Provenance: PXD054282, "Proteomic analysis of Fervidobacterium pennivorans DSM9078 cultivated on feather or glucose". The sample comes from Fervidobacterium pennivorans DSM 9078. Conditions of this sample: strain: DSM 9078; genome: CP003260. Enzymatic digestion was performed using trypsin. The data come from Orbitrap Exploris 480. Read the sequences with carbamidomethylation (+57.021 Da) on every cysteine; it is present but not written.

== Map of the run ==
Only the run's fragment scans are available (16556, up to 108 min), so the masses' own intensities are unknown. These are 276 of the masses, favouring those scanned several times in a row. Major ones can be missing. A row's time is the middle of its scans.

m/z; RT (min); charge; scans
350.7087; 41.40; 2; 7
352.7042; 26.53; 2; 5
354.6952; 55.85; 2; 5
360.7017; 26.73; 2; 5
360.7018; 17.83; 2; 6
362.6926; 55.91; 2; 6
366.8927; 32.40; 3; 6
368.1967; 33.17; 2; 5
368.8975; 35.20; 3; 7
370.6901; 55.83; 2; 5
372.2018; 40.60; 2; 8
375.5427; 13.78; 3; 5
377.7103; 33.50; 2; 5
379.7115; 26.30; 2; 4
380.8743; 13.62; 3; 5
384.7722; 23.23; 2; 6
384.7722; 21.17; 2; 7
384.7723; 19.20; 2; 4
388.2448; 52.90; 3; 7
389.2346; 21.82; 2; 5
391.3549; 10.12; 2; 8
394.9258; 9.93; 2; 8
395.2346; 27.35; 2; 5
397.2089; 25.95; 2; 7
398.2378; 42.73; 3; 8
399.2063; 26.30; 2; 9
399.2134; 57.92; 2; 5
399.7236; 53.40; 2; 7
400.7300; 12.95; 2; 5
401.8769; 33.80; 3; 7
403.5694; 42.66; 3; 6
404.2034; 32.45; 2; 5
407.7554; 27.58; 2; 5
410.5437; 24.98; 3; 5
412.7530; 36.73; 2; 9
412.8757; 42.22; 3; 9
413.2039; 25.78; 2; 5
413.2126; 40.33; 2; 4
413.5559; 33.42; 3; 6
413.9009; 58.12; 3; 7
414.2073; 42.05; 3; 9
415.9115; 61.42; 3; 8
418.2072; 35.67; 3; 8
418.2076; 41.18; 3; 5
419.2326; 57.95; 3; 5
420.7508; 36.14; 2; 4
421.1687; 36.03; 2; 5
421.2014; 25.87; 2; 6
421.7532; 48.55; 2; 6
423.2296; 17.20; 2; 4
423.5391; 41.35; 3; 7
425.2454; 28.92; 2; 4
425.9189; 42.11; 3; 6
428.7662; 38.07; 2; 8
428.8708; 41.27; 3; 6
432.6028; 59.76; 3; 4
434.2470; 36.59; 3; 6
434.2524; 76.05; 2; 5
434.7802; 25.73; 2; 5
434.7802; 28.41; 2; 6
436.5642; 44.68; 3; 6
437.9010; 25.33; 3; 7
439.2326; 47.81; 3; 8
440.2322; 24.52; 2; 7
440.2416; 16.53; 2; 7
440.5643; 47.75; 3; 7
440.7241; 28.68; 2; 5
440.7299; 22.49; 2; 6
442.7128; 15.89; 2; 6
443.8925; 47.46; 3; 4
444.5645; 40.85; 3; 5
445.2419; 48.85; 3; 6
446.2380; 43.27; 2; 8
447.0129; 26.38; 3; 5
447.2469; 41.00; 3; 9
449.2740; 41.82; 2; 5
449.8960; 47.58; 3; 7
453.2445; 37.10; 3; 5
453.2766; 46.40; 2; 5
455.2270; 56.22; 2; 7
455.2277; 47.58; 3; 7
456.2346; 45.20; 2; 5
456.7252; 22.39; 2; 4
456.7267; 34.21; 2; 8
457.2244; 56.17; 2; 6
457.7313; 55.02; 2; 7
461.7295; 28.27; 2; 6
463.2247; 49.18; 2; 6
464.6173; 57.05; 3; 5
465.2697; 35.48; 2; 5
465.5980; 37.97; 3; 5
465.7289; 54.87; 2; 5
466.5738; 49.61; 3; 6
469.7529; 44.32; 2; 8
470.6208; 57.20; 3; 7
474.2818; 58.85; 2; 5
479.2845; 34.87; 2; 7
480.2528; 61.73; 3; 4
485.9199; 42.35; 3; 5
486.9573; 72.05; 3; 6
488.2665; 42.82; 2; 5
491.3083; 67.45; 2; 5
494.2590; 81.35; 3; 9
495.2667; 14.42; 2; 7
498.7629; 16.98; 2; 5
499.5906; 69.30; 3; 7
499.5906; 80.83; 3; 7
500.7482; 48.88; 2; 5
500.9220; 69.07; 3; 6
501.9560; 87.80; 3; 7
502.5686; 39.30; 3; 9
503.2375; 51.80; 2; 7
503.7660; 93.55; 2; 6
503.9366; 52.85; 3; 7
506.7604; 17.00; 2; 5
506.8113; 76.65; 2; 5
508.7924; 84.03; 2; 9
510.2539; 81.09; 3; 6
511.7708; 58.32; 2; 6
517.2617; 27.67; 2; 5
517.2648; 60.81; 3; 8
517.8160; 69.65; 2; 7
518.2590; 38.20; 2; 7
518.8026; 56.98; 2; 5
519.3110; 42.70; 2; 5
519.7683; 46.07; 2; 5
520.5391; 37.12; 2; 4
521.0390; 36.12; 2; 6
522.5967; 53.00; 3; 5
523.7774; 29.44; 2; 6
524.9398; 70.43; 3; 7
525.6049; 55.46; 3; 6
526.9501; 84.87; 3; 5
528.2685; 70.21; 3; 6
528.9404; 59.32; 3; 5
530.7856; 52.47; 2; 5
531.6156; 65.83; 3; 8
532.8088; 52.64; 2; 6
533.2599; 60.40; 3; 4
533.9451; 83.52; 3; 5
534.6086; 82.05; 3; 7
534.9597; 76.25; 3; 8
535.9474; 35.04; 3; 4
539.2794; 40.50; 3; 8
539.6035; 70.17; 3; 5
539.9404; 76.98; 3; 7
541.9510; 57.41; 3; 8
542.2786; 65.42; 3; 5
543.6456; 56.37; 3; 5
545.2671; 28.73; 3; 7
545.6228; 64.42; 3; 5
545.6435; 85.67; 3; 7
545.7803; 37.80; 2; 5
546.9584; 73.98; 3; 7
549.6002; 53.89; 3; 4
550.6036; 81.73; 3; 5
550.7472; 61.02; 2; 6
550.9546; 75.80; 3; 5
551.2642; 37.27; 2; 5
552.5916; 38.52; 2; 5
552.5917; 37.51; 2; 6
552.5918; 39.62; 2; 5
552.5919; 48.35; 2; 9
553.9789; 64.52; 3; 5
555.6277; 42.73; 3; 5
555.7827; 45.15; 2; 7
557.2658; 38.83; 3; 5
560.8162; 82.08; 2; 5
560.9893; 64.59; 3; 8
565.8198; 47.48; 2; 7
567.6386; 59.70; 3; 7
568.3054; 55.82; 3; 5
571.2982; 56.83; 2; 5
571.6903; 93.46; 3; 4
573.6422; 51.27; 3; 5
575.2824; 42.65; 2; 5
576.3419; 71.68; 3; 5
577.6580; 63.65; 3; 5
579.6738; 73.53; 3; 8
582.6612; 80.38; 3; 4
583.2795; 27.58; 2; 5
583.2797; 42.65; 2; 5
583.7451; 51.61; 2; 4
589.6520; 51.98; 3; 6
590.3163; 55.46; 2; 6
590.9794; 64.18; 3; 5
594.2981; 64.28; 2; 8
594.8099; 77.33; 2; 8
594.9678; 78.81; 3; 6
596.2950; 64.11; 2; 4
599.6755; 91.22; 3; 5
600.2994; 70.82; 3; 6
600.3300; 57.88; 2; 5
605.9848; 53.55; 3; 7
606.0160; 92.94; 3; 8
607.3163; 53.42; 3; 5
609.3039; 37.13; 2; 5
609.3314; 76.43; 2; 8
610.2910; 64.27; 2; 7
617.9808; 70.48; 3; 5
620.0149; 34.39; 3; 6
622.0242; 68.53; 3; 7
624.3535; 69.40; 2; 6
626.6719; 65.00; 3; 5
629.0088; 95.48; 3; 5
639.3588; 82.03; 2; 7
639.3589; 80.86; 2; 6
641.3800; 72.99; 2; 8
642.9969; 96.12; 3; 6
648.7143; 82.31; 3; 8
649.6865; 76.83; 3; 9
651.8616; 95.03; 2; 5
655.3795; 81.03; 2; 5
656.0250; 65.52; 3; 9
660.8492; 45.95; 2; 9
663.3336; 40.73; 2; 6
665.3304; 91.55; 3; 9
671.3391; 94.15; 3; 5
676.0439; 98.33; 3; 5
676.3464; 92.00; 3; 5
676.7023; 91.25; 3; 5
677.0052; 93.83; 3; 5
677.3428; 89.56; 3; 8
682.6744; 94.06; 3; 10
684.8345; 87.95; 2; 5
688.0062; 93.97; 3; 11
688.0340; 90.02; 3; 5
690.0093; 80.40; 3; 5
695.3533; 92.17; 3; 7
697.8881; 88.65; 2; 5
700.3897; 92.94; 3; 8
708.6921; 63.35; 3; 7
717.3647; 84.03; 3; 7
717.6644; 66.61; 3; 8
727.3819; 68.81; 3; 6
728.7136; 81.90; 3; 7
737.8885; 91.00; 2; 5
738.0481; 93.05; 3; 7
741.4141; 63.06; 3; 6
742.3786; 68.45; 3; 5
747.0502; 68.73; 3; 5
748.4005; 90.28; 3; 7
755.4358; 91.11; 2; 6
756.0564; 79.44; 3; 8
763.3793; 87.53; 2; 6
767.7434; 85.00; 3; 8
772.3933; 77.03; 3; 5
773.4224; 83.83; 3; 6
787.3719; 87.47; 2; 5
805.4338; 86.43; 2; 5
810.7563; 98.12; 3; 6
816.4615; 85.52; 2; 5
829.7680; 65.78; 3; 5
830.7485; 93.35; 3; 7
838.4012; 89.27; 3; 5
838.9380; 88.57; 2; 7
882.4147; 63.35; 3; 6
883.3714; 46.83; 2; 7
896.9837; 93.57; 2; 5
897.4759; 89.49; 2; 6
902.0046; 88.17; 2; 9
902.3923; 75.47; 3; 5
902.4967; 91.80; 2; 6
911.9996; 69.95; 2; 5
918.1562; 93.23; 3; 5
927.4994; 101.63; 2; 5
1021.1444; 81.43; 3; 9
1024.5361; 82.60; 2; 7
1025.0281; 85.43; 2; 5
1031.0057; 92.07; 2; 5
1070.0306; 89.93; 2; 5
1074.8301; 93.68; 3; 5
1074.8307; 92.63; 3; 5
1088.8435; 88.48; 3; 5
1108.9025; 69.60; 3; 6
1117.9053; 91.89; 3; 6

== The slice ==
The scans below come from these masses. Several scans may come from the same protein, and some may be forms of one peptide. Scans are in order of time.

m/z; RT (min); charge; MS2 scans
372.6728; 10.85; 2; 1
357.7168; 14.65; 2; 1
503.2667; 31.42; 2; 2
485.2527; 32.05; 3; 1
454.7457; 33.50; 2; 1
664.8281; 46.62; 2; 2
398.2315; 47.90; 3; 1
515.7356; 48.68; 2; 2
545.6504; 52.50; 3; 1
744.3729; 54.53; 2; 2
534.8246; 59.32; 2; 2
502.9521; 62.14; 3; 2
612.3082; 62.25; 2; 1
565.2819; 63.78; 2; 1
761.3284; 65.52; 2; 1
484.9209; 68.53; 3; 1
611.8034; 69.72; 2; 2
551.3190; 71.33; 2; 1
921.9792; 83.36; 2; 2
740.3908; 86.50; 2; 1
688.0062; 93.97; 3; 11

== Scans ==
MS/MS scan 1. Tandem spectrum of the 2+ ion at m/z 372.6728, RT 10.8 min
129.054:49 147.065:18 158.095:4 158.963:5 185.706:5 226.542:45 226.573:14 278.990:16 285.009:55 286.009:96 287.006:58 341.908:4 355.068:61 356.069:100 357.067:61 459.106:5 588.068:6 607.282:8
Sequences that fit: none found

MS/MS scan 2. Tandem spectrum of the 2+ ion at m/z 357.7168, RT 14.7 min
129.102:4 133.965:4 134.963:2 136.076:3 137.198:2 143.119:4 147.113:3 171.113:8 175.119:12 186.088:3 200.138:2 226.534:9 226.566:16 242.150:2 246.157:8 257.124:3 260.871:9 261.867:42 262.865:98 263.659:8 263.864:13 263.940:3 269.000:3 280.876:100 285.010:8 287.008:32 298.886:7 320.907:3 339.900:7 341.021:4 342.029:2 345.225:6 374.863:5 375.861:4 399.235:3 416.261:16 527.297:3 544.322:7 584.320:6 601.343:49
Sequences that fit:
* IGQAVAR - very strong
Source protein: Lactate dehydrogenase-like oxidoreductase (Ferpe_0663, H9UB98)
What each peak is:
601.343: y(6)
416.261: y(4)
175.119: y(1)
246.157: y(2)
171.113: b(2)
544.322: y(5)
345.225: y(3)
584.320: y(6)-17
143.119: a(2)
527.297: y(5)-17
399.235: y(4)-17
257.124: GQA internal
242.150: AVA internal

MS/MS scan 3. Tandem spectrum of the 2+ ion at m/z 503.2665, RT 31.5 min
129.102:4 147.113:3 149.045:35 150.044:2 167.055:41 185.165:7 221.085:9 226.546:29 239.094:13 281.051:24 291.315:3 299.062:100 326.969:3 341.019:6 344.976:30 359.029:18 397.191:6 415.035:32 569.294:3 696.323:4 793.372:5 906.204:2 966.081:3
Sequences that fit:
* LVPYADEAK - strong
Source protein: Aminotransferase (Ferpe_1560, H9UDN4)
What each peak is:
185.165: a(2)
397.191: y(7)(2+)
793.372: y(7)
129.102: y(1)-18
696.323: y(6)
147.113: y(1)

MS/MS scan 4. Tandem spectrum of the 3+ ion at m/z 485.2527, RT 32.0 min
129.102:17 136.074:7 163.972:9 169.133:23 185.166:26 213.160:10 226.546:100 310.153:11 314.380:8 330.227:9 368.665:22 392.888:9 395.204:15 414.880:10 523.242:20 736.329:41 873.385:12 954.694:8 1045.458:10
Sequences that fit:
* LVPVTAHPEDGYR - strong
Source protein: Aminotransferase (Ferpe_1560, H9UDN4)
What each peak is:
736.329: y(6)
185.166: a(2)
368.665: y(6)(2+)
523.242: y(9)(2+)
395.204: y(3)
873.385: y(7)
310.153: TAH internal
1045.458: y(9)
213.160: b(2)
136.074: immonium Y

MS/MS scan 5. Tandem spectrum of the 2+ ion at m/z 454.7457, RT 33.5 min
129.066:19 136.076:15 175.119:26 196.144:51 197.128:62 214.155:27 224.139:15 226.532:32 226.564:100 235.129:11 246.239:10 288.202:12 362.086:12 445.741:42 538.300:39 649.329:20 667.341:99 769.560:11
Sequences that fit:
* QIESYIR - very strong
Source protein: Alpha-amylase (Ferpe_1457, H9UDD3)
What each peak is:
667.341: y(5)
445.741: parent-18(2+)
538.300: y(4)
214.155: a(2)
175.119: y(1)
649.329: y(5)-18
224.139: b(2)-18
136.076: immonium Y
288.202: y(2)

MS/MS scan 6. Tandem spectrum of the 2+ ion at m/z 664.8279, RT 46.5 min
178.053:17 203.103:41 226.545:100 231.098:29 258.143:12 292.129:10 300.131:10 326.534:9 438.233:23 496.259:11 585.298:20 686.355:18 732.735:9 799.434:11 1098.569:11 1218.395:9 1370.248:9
Sequences that fit:
* TENNALTFYQK - very strong
Source protein: DUF3352 domain-containing protein (Ferpe_0978, H9UC45)
What each peak is:
203.103: a(2)
231.098: b(2)
438.233: y(3)
585.298: y(4)
686.355: y(5)
258.143: y(2)-17
799.434: y(6)
1098.569: y(9)
292.129: YQ internal
300.131: NNA internal

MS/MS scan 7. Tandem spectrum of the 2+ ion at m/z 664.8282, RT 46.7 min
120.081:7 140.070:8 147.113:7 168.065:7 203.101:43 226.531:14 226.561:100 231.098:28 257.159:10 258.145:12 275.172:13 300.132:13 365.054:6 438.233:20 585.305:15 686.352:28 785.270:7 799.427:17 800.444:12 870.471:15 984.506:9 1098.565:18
The same precursor as scan 6 and at about the same time. The peaks in common include that scan's b(2), y(3), y(4), y(5) and y(9).
Sequences that fit:
* TENNALTFYQK - very strong
Source protein: DUF3352 domain-containing protein (Ferpe_0978, H9UC45)
What each peak is:
203.101: a(2)
231.098: b(2)
686.352: y(5)
438.233: y(3)
1098.565: y(9)
585.305: y(4)
870.471: y(7)
300.132: NNA internal
275.172: y(2)
258.145: y(2)-17
257.159: y(2)-18
120.081: immonium F
147.113: y(1)

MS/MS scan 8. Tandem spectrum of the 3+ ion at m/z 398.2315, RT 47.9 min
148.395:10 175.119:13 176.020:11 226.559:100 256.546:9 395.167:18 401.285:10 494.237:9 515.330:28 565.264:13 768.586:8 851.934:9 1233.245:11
Sequences that fit:
* GHAEVALNILR - very strong
Source protein: Theronine dehydrogenase-like Zn-dependent dehydrogenase (Ferpe_0540, H9UAY5)
What each peak is:
515.330: y(4)
395.167: b(4)
565.264: b(6)
175.119: y(1)
401.285: y(3)
494.237: b(5)

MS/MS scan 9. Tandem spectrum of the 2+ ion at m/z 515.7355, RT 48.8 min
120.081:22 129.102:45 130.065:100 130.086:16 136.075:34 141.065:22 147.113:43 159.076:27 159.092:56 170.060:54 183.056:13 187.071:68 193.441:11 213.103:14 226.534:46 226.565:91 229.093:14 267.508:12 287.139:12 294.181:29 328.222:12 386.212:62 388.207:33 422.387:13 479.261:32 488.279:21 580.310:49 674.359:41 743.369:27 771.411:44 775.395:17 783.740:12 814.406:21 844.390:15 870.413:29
Sequences that fit: no confident match

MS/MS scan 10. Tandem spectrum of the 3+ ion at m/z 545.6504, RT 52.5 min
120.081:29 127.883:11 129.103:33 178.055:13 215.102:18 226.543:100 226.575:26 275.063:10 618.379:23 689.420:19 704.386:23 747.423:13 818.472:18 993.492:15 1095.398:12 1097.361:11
Sequences that fit:
* KVLESFLEAETLKK - strong
Source protein: DUF3352 domain-containing protein (Ferpe_0978, H9UC45)
What each peak is:
129.103: y(1)-18
120.081: immonium F
618.379: y(5)
704.386: b(6)
689.420: y(6)
818.472: y(7)

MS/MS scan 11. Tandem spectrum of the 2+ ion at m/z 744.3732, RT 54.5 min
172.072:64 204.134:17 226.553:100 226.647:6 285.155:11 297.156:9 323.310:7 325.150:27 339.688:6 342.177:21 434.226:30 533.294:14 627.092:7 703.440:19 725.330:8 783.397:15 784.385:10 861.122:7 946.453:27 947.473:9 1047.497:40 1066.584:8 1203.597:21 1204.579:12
Sequences that fit:
* GNLGVTYSYVTEGK - very strong
Source protein: DUF3352 domain-containing protein (Ferpe_0978, H9UC45)
What each peak is:
172.072: b(2)
1047.497: y(9)
434.226: y(4)
946.453: y(8)
325.150: b(4)-17
1203.597: y(11)
342.177: b(4)
204.134: y(2)
783.397: y(7)
533.294: y(5)
285.155: b(3)

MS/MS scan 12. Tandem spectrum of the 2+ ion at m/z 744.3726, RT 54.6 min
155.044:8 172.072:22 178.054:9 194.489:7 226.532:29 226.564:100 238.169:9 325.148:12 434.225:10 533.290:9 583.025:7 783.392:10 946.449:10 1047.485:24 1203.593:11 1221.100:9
Same precursor as scan 11 and at about the same time. Shared peaks include that scan's b(2), y(4), y(5), y(7), y(8), y(9) and y(11).
Sequences that fit:
* GNLGVTYSYVTEGK - very strong
Source protein: DUF3352 domain-containing protein (Ferpe_0978, H9UC45)
What each peak is:
1047.485: y(9)
172.072: b(2)
325.148: b(4)-17
1203.593: y(11)
946.449: y(8)
783.392: y(7)
434.225: y(4)
533.290: y(5)
155.044: b(2)-17

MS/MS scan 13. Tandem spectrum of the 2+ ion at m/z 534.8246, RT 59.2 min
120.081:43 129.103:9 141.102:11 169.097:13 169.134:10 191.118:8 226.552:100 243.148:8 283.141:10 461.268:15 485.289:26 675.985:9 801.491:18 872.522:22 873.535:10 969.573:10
Sequences that fit:
* VPANLLSNLK - strong
Source protein: DUF3352 domain-containing protein (Ferpe_0978, H9UC45)
What each peak is:
485.289: y(9)(2+)
872.522: y(8)
801.491: y(7)
461.268: y(4)
969.573: y(9)
169.134: a(2)
283.141: PAN internal
129.103: y(1)-18

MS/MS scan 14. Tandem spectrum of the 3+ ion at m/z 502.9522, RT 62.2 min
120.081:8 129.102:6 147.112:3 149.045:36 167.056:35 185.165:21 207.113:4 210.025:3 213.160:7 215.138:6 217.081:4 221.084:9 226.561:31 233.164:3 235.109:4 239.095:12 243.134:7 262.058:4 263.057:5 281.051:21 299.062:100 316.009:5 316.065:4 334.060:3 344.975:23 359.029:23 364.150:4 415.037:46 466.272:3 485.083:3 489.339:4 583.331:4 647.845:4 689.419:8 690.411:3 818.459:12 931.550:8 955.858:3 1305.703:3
Sequences that fit:
* VLESFLEAETLKK - very strong
Source protein: DUF3352 domain-containing protein (Ferpe_0978, H9UC45)
What each peak is:
185.165: a(2)
818.459: y(7)
689.419: y(6)
120.081: immonium F
931.550: y(8)
213.160: b(2)
129.102: y(1)-18
583.331: y(10)(2+)
647.845: y(11)(2+)
489.339: y(4)
466.272: y(8)(2+)
147.112: y(1)

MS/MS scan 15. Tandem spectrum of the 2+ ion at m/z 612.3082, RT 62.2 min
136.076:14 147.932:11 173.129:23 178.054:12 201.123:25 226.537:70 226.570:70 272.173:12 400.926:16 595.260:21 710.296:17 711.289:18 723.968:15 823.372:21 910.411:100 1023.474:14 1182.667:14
Sequences that fit:
* LSISIDCYPR - very strong
Source protein: Alpha-amylase (Ferpe_1457, H9UDD3)
What each peak is:
910.411: y(7)
201.123: b(2)
173.129: a(2)
823.372: y(6)
595.260: y(4)
710.296: y(5)
136.076: immonium Y
1023.474: y(8)
272.173: y(2)

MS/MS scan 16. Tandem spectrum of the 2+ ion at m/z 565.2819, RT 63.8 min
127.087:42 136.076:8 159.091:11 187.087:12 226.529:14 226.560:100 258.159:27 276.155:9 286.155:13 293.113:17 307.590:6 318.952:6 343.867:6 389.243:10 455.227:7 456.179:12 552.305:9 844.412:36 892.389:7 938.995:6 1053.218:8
Sequences that fit:
* VWYEYIEK - very strong
Source protein: Aminotransferase (Ferpe_1560, H9UDN4)
What each peak is:
844.412: y(6)
258.159: a(2)
286.155: b(2)
456.179: YEY internal
159.091: immonium W
389.243: y(3)
276.155: y(2)
552.305: y(4)
136.076: immonium Y

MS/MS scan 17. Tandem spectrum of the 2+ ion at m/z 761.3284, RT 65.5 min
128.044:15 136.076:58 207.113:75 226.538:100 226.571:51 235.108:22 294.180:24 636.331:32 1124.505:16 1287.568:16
Sequences that fit:
* SFYDSNGDGIGDFK - strong
Source protein: Alpha-amylase (Ferpe_1457, H9UDD3)
What each peak is:
207.113: a(2)
136.076: immonium Y
636.331: y(6)
294.180: y(2)
235.108: b(2)
1124.505: y(11)
1287.568: y(12)

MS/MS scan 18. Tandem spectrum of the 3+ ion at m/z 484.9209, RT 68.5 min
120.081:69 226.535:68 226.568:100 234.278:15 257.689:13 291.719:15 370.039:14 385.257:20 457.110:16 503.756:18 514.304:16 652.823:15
Sequences that fit:
* NKDISFSFELPR - weak
Source protein: Alpha-amylase (Ferpe_1457, H9UDD3), if the peptide is right
What each peak is:
120.081: immonium F
385.257: y(3)
514.304: y(4)

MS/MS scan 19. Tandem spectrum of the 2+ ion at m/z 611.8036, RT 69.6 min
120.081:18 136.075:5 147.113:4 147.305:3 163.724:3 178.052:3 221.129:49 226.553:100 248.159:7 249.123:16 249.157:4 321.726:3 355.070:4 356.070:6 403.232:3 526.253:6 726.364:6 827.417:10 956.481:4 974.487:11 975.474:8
Sequences that fit:
* TFFTSIYDTK - very strong
Source protein: DUF3352 domain-containing protein (Ferpe_0978, H9UC45)
What each peak is:
221.129: a(2)
120.081: immonium F
249.123: b(2)
974.487: y(8)
827.417: y(7)
248.159: y(2)
526.253: y(4)
726.364: y(6)
136.075: immonium Y
147.113: y(1)
956.481: y(8)-18

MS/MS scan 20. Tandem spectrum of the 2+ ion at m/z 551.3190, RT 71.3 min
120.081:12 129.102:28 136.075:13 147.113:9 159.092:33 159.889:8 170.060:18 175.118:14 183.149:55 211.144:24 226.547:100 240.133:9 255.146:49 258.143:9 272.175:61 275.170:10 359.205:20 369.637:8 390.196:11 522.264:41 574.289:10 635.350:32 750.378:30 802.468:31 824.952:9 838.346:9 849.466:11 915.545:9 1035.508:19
Sequences that fit:
* WISVLIDQK - very strong
Source protein: Alpha-amylase (Ferpe_1457, H9UDD3)
What each peak is:
272.175: a(2)
159.092: immonium W
802.468: y(7)
129.102: y(1)-18
359.205: a(3)
390.196: y(3)
275.170: y(2)
915.545: y(8)
258.143: y(2)-17
147.113: y(1)

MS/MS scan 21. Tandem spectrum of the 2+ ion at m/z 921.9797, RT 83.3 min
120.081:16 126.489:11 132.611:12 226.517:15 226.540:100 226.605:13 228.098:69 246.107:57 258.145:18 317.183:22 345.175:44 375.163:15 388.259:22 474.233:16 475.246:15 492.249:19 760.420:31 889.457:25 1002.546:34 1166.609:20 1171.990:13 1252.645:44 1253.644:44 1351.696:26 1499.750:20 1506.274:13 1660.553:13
Sequences that fit:
* SSAVFVSYIEGDSIIQK - very strong
Source protein: DUF3352 domain-containing protein (Ferpe_0978, H9UC45)
What each peak is:
228.098: b(3)-18
246.107: b(3)
1253.644: y(11) iso1
345.175: b(4)
1252.645: y(11)
1002.546: y(9)
760.420: y(7)
1351.696: y(12)
889.457: y(8)
388.259: y(3)
317.183: a(4)
492.249: b(5)
258.145: y(2)-17
474.233: b(5)-18
120.081: immonium F

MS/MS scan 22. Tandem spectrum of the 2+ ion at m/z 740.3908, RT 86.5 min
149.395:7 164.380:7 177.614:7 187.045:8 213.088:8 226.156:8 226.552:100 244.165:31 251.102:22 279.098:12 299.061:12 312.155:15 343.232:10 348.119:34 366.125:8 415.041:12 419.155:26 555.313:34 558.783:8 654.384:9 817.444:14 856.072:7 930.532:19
Sequences that fit:
* DYSAILYVPDVPK - very strong
Source protein: DUF3352 domain-containing protein (Ferpe_0978, H9UC45)
What each peak is:
348.119: b(3)-18
555.313: y(5)
244.165: y(2)
419.155: b(4)-18
251.102: a(2)
930.532: y(8)
312.155: VPD internal
817.444: y(7)
279.098: b(2)
343.232: y(3)
654.384: y(6)
366.125: b(3)
226.156: y(2)-18
213.088: PD internal

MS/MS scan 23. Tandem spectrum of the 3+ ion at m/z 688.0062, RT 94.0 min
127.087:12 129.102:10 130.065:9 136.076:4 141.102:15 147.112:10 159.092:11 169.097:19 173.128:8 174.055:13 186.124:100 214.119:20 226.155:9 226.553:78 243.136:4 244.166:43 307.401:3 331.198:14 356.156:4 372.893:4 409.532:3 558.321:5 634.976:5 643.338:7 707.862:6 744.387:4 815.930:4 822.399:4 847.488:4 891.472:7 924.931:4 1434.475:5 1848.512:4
Sequences that fit: unidentified

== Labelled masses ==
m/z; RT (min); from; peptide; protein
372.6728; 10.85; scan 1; unknown; -
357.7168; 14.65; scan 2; IGQAVAR; Lactate dehydrogenase-like oxidoreductase (H9UB98)
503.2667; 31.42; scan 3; LVPYADEAK; Aminotransferase (H9UDN4)
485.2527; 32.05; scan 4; LVPVTAHPEDGYR; Aminotransferase (H9UDN4)
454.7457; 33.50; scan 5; QIESYIR; Alpha-amylase (H9UDD3)
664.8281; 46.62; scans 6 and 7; TENNALTFYQK; DUF3352 domain-containing protein (H9UC45)
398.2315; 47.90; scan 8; GHAEVALNILR; Theronine dehydrogenase-like Zn-dependent dehydrogenase (H9UAY5)
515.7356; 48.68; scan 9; unknown; -
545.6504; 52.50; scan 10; KVLESFLEAETLKK; DUF3352 domain-containing protein (H9UC45)
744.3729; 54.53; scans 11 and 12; GNLGVTYSYVTEGK; DUF3352 domain-containing protein (H9UC45)
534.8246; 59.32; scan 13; VPANLLSNLK; DUF3352 domain-containing protein (H9UC45)
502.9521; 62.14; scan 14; VLESFLEAETLKK; DUF3352 domain-containing protein (H9UC45)
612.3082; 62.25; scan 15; LSISIDCYPR; Alpha-amylase (H9UDD3)
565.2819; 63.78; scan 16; VWYEYIEK; Aminotransferase (H9UDN4)
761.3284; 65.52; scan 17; SFYDSNGDGIGDFK; Alpha-amylase (H9UDD3)
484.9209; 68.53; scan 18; NKDISFSFELPR (uncertain); Alpha-amylase (H9UDD3), if the peptide is right
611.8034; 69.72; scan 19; TFFTSIYDTK; DUF3352 domain-containing protein (H9UC45)
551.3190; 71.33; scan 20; WISVLIDQK; Alpha-amylase (H9UDD3)
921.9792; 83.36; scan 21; SSAVFVSYIEGDSIIQK; DUF3352 domain-containing protein (H9UC45)
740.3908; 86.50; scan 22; DYSAILYVPDVPK; DUF3352 domain-containing protein (H9UC45)
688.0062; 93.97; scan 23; unknown; -

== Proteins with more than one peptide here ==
- Scans 3, 4 and 16: 3 peptides of Aminotransferase (Ferpe_1560, H9UDN4). These scans cover residues 20-28, 49-56 and 138-150 of its 399 residues.
- Scans 5, 15, 17 and 20: 4 peptides of Alpha-amylase (Ferpe_1457, H9UDD3). These scans cover residues 189-198, 371-384, 568-574 and 653-661 of its 874 residues. Scan 18 may belong here too.
- Scans 6, 7, 10, 11, 12, 13, 14, 19, 21 and 22: 8 peptides of DUF3352 domain-containing protein (Ferpe_0978, H9UC45). These scans cover residues 29-41, 117-130, 150-173, 184-194, 360-369 and 392-408 of its 412 residues.